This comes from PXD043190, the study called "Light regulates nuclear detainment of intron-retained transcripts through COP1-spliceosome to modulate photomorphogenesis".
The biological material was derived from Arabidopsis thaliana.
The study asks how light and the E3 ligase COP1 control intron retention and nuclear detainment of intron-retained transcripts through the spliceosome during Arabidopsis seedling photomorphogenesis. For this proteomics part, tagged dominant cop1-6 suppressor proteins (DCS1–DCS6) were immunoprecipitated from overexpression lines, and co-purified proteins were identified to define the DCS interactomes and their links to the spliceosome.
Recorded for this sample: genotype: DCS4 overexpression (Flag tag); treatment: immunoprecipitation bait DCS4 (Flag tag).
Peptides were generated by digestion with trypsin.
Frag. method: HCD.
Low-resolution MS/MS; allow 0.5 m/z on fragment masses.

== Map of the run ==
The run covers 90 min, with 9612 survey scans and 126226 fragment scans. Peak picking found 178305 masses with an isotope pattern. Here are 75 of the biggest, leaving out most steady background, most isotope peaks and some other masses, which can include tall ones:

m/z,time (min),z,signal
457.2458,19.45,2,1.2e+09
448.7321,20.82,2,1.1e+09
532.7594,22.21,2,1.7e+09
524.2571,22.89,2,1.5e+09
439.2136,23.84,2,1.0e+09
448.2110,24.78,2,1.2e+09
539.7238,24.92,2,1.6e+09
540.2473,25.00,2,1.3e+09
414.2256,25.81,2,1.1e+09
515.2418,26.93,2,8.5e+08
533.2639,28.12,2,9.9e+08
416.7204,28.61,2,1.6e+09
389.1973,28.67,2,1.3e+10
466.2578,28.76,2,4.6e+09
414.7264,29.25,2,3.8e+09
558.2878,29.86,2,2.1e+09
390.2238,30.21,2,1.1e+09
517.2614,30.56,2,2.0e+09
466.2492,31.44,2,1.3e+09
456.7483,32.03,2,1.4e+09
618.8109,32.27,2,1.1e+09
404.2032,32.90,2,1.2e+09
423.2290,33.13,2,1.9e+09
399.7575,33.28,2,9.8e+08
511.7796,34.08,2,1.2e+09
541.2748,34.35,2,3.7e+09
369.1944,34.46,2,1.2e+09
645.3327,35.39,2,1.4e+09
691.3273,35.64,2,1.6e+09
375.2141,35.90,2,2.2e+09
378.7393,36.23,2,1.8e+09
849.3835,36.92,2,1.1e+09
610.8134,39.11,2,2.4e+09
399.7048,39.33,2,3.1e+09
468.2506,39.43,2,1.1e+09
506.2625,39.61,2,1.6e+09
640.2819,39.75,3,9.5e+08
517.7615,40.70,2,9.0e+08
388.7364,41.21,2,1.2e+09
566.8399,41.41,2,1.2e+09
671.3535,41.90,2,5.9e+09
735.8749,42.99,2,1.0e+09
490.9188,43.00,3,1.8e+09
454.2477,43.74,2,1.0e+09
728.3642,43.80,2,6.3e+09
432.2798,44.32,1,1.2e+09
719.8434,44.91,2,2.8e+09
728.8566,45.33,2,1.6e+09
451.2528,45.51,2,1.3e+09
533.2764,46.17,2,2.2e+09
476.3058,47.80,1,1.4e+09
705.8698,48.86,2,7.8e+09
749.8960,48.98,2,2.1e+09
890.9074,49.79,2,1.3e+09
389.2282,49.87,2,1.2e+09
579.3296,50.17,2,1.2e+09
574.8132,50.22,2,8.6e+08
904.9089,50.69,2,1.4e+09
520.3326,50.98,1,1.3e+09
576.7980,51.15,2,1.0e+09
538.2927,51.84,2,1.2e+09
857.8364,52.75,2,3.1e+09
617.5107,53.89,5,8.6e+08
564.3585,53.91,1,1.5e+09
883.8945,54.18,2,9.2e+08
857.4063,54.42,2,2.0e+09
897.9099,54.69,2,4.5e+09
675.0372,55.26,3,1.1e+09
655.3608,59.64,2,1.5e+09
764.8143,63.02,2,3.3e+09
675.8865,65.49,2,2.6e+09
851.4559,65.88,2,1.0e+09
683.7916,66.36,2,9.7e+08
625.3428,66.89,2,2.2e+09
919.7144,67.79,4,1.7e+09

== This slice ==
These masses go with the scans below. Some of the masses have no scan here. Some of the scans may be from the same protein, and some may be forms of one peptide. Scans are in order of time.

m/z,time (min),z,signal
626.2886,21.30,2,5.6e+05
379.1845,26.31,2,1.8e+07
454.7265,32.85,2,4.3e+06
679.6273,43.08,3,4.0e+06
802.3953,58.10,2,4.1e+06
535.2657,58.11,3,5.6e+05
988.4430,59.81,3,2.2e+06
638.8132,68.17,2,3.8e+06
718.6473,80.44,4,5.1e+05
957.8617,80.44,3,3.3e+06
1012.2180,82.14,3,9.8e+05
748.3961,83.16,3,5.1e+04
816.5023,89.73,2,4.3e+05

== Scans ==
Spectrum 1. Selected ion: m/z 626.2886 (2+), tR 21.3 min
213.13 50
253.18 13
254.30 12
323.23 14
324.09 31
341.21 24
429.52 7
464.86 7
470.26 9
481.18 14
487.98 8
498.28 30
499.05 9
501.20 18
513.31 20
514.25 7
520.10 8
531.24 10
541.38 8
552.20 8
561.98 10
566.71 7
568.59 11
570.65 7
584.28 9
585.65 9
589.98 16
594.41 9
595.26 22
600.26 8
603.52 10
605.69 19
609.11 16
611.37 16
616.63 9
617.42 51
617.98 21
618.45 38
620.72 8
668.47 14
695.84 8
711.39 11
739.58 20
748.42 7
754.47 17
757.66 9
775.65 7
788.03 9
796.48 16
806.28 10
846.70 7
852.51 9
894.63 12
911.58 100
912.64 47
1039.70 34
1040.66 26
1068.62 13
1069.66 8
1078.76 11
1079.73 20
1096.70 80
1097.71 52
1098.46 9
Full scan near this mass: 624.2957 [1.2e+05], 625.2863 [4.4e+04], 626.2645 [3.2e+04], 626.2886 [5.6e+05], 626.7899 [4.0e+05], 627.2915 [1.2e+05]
Candidates, best first:
1. RPEDIGAGDQGH (99%)
Source protein: S-adenosylmethionine synthase 2 (SAM2, P17562)
Labelled peaks:
ion	m/z
y2	213.13
y3-H2O	323.23
y3	341.21
a4	470.26
b4-NH3	481.18
b4	498.28
y5	513.31
y5 13C	514.25
y6	584.28
b5-NH3	594.41
b5	611.37
prec-H2O++	617.42
b6	668.47
b7	739.58
y8	754.47
b8	796.48
y9-NH3	852.51
b9	911.58
b9 13C	912.64
b10	1039.70
b10 13C	1040.66
b11	1096.70
b11 13C	1097.71

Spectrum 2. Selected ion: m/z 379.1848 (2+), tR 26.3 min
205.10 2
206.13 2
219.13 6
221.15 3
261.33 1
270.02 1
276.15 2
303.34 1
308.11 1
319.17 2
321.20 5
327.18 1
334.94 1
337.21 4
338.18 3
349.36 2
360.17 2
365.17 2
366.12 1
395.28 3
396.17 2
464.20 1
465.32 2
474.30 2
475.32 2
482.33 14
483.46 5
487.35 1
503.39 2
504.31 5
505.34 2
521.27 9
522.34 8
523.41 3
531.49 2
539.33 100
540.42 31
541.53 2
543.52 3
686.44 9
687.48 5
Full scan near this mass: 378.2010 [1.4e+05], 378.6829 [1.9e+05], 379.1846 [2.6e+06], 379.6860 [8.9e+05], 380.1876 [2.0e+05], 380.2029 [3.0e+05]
Candidates, best first:
1. AFGYSGR (99%)
Source protein: Uncharacterized protein AT4g22800 (T12H17.190, O49661)
Labelled peaks:
ion	m/z
b2	219.13
y4-NH3	465.32
y4	482.33
y4 13C	483.46
y5-H2O	521.27
y5	539.33
y5 13C	540.42
y6	686.44
y6 13C	687.48

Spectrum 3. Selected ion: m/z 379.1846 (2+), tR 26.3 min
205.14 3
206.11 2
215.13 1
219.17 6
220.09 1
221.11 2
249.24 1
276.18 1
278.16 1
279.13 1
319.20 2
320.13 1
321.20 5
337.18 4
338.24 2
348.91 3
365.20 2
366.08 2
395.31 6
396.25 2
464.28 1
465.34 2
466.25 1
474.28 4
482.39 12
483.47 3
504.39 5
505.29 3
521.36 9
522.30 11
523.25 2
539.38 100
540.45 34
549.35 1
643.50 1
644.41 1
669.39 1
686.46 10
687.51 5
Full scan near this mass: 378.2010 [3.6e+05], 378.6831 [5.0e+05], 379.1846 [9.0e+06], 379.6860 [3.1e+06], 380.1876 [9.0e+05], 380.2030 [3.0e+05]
Same precursor as scan 2 and at about the same time. Shared peaks include that scan's b2, y4, y5 and y6.
Candidates, best first:
1. AFGYSGR (99%)
Source protein: Uncharacterized protein AT4g22800 (T12H17.190, O49661)
Labelled peaks:
ion	m/z
b2	219.17
y3	319.20
y4-NH3	465.34
y4	482.39
y4 13C	483.47
y5-H2O	521.36
y5-NH3	522.30
y5-NH3 13C	523.25
y5	539.38
y5 13C	540.45
y6	686.46
y6 13C	687.51

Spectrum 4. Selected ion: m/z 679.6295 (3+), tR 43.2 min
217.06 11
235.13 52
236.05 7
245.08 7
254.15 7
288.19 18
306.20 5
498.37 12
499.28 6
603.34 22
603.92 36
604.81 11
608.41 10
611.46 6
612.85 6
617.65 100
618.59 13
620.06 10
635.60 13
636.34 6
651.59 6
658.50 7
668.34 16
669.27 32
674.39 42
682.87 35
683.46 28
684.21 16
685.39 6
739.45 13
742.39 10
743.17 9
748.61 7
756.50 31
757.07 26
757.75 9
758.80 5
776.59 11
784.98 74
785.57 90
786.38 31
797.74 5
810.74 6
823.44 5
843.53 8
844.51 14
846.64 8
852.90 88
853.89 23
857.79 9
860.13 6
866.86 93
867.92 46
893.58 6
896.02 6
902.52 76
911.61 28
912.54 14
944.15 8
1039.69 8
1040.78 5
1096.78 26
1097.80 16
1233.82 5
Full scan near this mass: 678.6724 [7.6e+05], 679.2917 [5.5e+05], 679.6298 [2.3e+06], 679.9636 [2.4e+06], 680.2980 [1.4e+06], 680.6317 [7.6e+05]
Compared with scan 1, this peptide measures about 785.30 Da heavier. Shared peaks include that scan's b4, b5, b6, b7, b9, b10 and b11.
Candidates, best first:
1. RPEDIGAGDQGHMFGYATD (99%)
Source protein: S-adenosylmethionine synthase 2 (SAM2, P17562)
Labelled peaks:
ion	m/z
y2-H2O	217.06
y2	235.13
b2	254.15
y3-H2O	288.19
y3	306.20
b4	498.37
b12-H2O++	608.41
b5	611.46
b12++	617.65
b18+++	635.60
b6	668.34
b13++	682.87
b7	739.45
b14++	756.50
b15++	784.98
b16++	866.86
b9	911.61
b9 13C	912.54
b10	1039.69
b10 13C	1040.78
b11	1096.78
b11 13C	1097.80
b12	1233.82

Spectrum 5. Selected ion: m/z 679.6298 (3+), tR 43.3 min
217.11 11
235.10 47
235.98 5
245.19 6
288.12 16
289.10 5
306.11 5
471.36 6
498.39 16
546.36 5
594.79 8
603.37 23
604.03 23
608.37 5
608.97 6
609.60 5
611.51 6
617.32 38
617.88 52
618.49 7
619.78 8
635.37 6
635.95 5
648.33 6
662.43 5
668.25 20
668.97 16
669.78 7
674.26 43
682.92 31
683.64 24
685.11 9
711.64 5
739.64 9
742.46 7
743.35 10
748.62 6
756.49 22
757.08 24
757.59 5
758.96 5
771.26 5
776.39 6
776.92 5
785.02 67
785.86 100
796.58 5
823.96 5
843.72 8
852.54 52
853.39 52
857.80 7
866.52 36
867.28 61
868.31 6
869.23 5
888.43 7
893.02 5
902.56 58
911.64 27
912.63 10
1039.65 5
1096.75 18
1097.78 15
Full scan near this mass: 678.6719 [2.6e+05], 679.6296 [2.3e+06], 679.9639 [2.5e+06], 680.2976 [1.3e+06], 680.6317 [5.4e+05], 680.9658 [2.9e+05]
The same precursor as scan 4 and at about the same time. The peaks in common include that scan's b10, b11, b12++, b13++, b14++, b15++, b16++ and y2.
Candidates, best first:
1. RPEDIGAGDQGHMFGYATD (99%)
Source protein: S-adenosylmethionine synthase 2 (SAM2, P17562)
Labelled peaks:
ion	m/z
y2-H2O	217.11
y2	235.10
y3-H2O	288.12
y8++	471.36
b4	498.39
b5	611.51
b12++	617.32
b6	668.25
b13++	682.92
b7	739.64
b14++	756.49
b15++	785.02
b8	796.58
b16++	866.52
b9	911.64
b9 13C	912.63
b10	1039.65
b11	1096.75
b11 13C	1097.78

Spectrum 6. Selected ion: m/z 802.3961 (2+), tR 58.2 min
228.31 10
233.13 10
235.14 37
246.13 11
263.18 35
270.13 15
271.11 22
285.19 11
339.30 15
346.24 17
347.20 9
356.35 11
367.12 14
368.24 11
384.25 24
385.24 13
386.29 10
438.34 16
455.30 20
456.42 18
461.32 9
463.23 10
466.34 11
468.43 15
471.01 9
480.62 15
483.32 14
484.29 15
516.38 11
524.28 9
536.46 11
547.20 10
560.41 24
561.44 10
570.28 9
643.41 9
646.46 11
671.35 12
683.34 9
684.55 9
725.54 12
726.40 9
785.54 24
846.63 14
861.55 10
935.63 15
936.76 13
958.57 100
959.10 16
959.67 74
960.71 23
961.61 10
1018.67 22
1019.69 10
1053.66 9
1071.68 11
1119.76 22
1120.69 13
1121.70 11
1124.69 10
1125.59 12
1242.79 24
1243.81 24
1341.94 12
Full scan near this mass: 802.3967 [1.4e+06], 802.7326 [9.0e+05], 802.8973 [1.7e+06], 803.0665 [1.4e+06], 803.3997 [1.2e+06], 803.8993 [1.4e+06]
Candidates, best first:
1. VYVGNLPWDVDNGR (99%)
Source protein: 31 kDa ribonucleoprotein, chloroplastic (CP31A, Q04836)
Labelled peaks:
ion	m/z
a2	235.14
b2	263.18
y3	346.24
y4	461.32
b5-NH3	516.38
y9++	536.46
y5	560.41
y5 13C	561.44
b6	646.46
b7-H2O	725.54
y7	861.55
y8	958.57
y9-H2O	1053.66
y9	1071.68
b10-H2O	1125.59
y11	1242.79

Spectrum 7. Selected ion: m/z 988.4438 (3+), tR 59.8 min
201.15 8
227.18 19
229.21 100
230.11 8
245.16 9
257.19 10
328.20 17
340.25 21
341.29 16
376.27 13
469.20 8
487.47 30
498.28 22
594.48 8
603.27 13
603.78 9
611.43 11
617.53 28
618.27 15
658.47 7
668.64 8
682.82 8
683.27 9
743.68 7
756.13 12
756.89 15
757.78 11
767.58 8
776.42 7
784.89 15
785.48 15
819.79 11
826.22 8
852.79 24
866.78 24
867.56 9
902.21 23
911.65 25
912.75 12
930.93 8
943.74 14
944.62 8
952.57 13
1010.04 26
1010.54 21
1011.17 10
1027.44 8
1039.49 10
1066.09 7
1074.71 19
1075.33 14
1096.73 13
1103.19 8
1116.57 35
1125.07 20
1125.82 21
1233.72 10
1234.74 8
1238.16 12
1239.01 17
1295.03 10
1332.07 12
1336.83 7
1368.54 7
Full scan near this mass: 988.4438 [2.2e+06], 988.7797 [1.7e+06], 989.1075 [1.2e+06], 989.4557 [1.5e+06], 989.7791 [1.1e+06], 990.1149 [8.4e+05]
Against scan 5, this peptide measures about 926.44 Da heavier. Recurring here: scan 5's b5, b9, b10, b11, b12++, b13++, b15++ and b16++.
Candidates, best first:
1. RPEDIGAGDQGHMFGYATDETPELM(+15.99)PL (99%)
Source protein: S-adenosylmethionine synthase 2 (SAM2, P17562)
Labelled peaks:
ion	m/z
y2	229.21
y3	376.27
b4	498.28
b5-NH3	594.48
b5	611.43
b12++	617.53
y5	618.27
b13++	683.27
b15++	784.89
b16++	866.78
b17++	902.21
b9	911.65
b9 13C	912.75
b18++	952.57
b19++	1010.04
y18++	1027.44
b10	1039.49
b20++	1074.71
b11	1096.73
b21++	1125.07
y23++ or b12	1233.72
b23++	1238.16
b24++	1295.03
b25++	1368.54

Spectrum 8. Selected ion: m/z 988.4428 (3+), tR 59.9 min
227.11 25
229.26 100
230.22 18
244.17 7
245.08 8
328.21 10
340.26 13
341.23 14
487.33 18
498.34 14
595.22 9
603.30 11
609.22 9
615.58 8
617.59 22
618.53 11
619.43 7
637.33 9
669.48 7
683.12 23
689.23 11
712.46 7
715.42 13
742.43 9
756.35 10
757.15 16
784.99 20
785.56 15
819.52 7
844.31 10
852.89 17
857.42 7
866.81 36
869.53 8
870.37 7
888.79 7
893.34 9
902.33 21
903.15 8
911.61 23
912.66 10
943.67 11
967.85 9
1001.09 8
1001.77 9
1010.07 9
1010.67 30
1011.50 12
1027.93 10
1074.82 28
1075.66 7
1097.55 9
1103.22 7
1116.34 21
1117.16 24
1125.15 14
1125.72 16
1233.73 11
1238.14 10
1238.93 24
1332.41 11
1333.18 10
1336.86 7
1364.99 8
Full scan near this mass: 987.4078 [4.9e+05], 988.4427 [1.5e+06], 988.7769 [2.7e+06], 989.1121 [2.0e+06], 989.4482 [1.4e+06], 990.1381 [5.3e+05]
Same precursor as scan 7 and at about the same time. Recurring here: scan 7's b15++, b16++, b17++, b19++, b20++, b21++, b23++ and y2.
Candidates, best first:
1. RPEDIGAGDQGHMFGYATDETPELM(+15.99)PL (99%)
Source protein: S-adenosylmethionine synthase 2 (SAM2, P17562)
Labelled peaks:
ion	m/z
y2	229.26
b4	498.34
b12++	617.59
b13++	683.12
y6	715.42
b14++	756.35
b15++	784.99
b16++	866.81
b17++	902.33
b9	911.61
b9 13C	912.66
b18-H2O++	943.67
b19-H2O++	1001.09
b19++	1010.07
b20++	1074.82
b21++	1125.15
b12 or y23++	1233.73
b23++	1238.14

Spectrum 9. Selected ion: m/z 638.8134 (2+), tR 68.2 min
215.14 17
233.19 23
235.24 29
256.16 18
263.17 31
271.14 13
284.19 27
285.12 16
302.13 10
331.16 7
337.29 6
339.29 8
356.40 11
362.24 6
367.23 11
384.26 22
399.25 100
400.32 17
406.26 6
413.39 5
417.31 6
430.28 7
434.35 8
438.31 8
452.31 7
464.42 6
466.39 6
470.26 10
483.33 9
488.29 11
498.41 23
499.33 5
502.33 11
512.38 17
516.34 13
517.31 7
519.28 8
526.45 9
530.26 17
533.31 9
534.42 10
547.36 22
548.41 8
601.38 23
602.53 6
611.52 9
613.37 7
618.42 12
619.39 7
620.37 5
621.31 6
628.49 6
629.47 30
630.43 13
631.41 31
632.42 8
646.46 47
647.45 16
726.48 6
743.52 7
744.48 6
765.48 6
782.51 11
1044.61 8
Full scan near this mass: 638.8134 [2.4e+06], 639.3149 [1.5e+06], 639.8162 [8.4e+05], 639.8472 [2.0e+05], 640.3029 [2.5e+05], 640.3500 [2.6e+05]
Relative to scan 6, this peptide measures about 327.17 Da lighter. Recurring here: that scan's b2 and b6. Shifted by that mass: that scan's y5 to 233.19 (y2 here), y7 to 534.42 (y4 here), y8 to 631.41 (y5 here).
Candidates, best first:
1. VYVGNLPWDVD (99%)
Source protein: 31 kDa ribonucleoprotein, chloroplastic (CP31A, Q04836)
Labelled peaks:
ion	m/z
y2-H2O	215.14
y2	233.19
a2	235.24
b2	263.17
b3	362.24
b5-NH3 or y4-H2O	516.34
b5	533.31
y4	534.42
y5-H2O	613.37
b6-H2O	628.49
y5	631.41
y5 13C	632.42
b6	646.46
b6 13C	647.45
b7	743.52
b9	1044.61

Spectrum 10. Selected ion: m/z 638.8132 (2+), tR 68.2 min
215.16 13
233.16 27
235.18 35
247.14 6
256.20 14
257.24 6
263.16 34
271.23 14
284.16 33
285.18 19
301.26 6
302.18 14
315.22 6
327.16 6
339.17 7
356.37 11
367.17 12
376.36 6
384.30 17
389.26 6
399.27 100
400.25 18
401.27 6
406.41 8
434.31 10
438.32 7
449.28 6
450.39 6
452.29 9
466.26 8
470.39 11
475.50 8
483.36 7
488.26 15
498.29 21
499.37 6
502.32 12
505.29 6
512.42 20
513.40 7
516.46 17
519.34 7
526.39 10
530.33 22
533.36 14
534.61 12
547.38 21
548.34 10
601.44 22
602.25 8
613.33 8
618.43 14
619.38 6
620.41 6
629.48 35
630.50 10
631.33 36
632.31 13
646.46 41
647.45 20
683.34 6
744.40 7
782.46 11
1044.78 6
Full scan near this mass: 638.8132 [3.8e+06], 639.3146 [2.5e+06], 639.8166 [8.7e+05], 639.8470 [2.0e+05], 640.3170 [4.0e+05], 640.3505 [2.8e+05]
Same precursor as scan 9 and at about the same time. Recurring here: scan 9's b2, b5, b6, y2 and y5.
Candidates, best first:
1. VYVGNLPWDVD (99%)
Source protein: 31 kDa ribonucleoprotein, chloroplastic (CP31A, Q04836)
Labelled peaks:
ion	m/z
y2-H2O	215.16
y2	233.16
a2	235.18
b2	263.16
a5	505.29
b5	533.36
y5-H2O	613.33
a6	618.43
y5	631.33
y5 13C	632.31
b6	646.46
b6 13C	647.45
y6	744.40

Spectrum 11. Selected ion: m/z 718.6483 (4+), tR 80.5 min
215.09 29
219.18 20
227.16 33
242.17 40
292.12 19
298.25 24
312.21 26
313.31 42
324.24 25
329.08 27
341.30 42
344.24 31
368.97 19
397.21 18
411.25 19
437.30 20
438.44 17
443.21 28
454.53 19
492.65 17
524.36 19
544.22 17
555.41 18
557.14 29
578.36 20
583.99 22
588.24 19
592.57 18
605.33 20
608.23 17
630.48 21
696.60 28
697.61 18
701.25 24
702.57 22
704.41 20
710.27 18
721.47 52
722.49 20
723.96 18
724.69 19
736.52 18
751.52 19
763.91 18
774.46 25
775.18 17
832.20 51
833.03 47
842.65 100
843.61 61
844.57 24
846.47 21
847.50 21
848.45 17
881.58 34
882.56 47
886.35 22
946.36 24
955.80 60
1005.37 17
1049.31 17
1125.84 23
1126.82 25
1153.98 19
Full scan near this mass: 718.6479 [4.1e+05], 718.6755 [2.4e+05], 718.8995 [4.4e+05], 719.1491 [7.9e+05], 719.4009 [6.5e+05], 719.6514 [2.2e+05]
Candidates, best first:
1. AIGVPEPLSVFVDTYGTGLIPDKEILK (90%)
Source protein: S-adenosylmethionine synthase 2 (SAM2, P17562)
Labelled peaks:
ion	m/z
b3	242.17
b4	341.30
y16+++	588.24
y5	630.48
y13++	723.96
y14++	774.46
y15++	832.20
y7	842.65
y7 13C	843.61
b9-H2O	846.47
y16++	881.58
y8	955.80
y10	1125.84

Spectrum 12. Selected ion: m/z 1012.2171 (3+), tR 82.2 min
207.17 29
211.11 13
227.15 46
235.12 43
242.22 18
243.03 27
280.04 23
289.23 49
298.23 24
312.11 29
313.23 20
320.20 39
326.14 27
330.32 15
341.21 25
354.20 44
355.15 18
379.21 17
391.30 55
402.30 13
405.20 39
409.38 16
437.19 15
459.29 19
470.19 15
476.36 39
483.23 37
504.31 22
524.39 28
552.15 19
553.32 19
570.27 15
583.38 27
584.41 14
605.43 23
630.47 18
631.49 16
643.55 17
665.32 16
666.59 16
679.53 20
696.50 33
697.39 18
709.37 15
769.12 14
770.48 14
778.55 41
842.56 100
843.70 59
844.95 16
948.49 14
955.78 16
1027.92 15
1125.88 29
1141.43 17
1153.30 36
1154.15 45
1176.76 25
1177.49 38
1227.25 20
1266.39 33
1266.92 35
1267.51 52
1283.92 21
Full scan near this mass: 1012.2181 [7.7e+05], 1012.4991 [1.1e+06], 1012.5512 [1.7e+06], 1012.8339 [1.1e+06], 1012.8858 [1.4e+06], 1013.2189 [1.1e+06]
Compared with scan 11, this peptide measures about 163.07 Da heavier. Recurring here: that scan's y5, y7 and y10. Shifted by that mass: scan 11's b3 to 405.20 (b4 here), b4 to 504.31 (b5 here).
Candidates, best first:
1. YAIGVPEPLSVFVDTYGTGLIPDKEILK (90%)
Source protein: S-adenosylmethionine synthase 2 (SAM2, P17562)
Labelled peaks:
ion	m/z
a2	207.17
b2	235.12
y2-H2O	242.22
a3	320.20
b4	405.20
b5	504.31
b6-H2O	583.38
b6-H2O 13C	584.41
y5	630.47
y7	842.56
y7 13C	843.70
b18++ or y8	955.78
y10	1125.88
y21++	1153.30
y23++	1266.39
b24++	1267.51
y12	1283.92

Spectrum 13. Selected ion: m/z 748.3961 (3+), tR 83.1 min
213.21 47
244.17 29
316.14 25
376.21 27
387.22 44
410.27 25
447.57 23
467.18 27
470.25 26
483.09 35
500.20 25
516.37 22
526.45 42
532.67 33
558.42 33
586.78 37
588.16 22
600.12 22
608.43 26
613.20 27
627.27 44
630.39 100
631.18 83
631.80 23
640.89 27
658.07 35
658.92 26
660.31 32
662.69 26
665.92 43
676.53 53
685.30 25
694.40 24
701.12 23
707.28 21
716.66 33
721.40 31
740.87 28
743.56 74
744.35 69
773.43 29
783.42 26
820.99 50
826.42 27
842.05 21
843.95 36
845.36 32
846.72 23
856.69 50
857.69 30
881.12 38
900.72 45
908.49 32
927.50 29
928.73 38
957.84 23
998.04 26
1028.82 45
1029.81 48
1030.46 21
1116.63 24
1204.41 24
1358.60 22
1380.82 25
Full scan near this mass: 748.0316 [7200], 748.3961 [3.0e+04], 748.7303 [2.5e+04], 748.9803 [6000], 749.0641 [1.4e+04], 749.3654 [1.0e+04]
Candidates, best first:
1. ESVAESGALEEITALLSRPSLA (99%)
Source protein: phosphoglucomutase (alpha-D-glucose-1,6-bisphosphate-dependent) (AT9943_LOCUS2029, A0A7G2DSK9)
Labelled peaks:
ion	m/z
b3	316.14
y4 or b4	387.22
b5	516.37
b12++	608.43
y6	630.39
b7	660.31
b14-H2O++	685.30
b14++	694.40
y7	743.56
y16++	820.99
b9-H2O	826.42
b17-H2O++	842.05
y8	856.69
y8 13C	857.69
y9	927.50
y10	1028.82

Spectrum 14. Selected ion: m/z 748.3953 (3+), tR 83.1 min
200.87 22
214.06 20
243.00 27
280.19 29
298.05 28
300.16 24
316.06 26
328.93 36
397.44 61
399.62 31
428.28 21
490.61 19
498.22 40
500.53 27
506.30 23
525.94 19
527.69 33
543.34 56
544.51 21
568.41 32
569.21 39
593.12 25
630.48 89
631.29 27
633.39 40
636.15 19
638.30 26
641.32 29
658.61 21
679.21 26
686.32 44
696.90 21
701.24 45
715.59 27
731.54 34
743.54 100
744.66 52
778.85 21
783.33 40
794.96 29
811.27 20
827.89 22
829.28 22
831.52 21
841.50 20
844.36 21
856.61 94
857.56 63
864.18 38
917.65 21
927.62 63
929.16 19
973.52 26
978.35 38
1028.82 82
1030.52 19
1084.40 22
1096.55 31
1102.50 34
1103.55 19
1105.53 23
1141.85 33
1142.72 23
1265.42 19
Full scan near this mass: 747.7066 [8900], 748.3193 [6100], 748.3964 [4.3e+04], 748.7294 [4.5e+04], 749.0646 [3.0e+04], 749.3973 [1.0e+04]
Same precursor as scan 13 and at about the same time. Recurring here: scan 13's y6, y7, y8, y9 and y10.
Candidates, best first:
1. ESVAESGALEEITALLSRPSLA (99%)
Source protein: phosphoglucomutase (alpha-D-glucose-1,6-bisphosphate-dependent) (AT9943_LOCUS2029, A0A7G2DSK9)
Labelled peaks:
ion	m/z
b3 or y6++	316.06
y5	543.34
y5 13C	544.51
y6	630.48
y6 13C	631.29
y12++	636.15
b8	731.54
y7	743.54
y7 13C	744.66
b9	844.36
y8	856.61
y8 13C	857.56
y9	927.62
y18++ or b18++	929.16
b10	973.52
y10	1028.82
b11	1102.50
b11 13C	1103.55
y11	1141.85
y11 13C	1142.72

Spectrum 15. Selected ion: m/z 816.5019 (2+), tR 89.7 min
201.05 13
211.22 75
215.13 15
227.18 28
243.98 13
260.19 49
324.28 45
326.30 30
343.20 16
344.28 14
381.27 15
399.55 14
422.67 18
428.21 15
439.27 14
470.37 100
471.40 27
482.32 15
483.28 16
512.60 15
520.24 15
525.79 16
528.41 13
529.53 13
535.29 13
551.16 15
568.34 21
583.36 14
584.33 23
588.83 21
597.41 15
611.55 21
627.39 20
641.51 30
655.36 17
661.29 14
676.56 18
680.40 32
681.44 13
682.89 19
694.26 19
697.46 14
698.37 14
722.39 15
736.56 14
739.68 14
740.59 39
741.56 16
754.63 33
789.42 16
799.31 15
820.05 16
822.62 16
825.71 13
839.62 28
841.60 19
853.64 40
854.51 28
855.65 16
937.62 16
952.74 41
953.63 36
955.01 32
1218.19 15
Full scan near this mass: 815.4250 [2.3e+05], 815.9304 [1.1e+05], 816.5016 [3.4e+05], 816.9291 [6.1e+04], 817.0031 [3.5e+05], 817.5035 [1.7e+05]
Candidates, best first:
1. ILVIEEGVVPIPIIGA (99%)
Source protein: phosphoglucomutase (alpha-D-glucose-1,6-bisphosphate-dependent) (AT9943_LOCUS2029, A0A7G2DSK9)
Labelled peaks:
ion	m/z
b2	227.18
y3	260.19
b3	326.30
b4	439.27
y5	470.37
y5 13C	471.40
b5	568.34
y6	583.36
y7	680.40
y7 13C	681.44
b6	697.46
b7-H2O	736.56
b7	754.63
b8	853.64
b8 13C	854.51
b9	952.74

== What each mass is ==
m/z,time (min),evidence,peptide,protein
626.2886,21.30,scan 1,RPEDIGAGDQGH,SAM2
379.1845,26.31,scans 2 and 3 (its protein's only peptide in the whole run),AFGYSGR,T12H17.190 (rests on one peptide)
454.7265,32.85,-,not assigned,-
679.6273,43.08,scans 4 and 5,RPEDIGAGDQGHMFGYATD,SAM2
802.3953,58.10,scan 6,VYVGNLPWDVDNGR,CP31A
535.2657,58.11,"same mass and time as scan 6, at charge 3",VYVGNLPWDVDNGR,CP31A
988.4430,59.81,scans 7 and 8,RPEDIGAGDQGHMFGYATDETPELM(+15.99)PL,SAM2
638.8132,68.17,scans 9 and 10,VYVGNLPWDVD,CP31A
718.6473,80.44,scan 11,AIGVPEPLSVFVDTYGTGLIPDKEILK,SAM2
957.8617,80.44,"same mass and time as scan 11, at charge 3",AIGVPEPLSVFVDTYGTGLIPDKEILK,SAM2
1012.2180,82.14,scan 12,YAIGVPEPLSVFVDTYGTGLIPDKEILK,SAM2
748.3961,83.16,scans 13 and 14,ESVAESGALEEITALLSRPSLA,"phosphoglucomutase (alpha-D-glucose-1,6-bisphosphate-dependent) (A0A7G2DSK9)"
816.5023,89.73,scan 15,ILVIEEGVVPIPIIGA,"phosphoglucomutase (alpha-D-glucose-1,6-bisphosphate-dependent) (A0A7G2DSK9)"

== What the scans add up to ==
- Scans 1, 4, 5, 7, 8, 11 and 12: 5 peptides of S-adenosylmethionine synthase 2 (SAM2, P17562). These scans cover residues 114-140 and 308-335 of its 393 residues.
- Scans 6, 9 and 10: 2 peptides of 31 kDa ribonucleoprotein, chloroplastic (CP31A, Q04836). These scans cover residues 246-259 of its 329 residues.
- Scans 13, 14 and 15: 2 peptides of phosphoglucomutase (alpha-D-glucose-1,6-bisphosphate-dependent) (AT9943_LOCUS2029, A0A7G2DSK9). These scans cover residues 182-203 and 313-328 of its 1433 residues.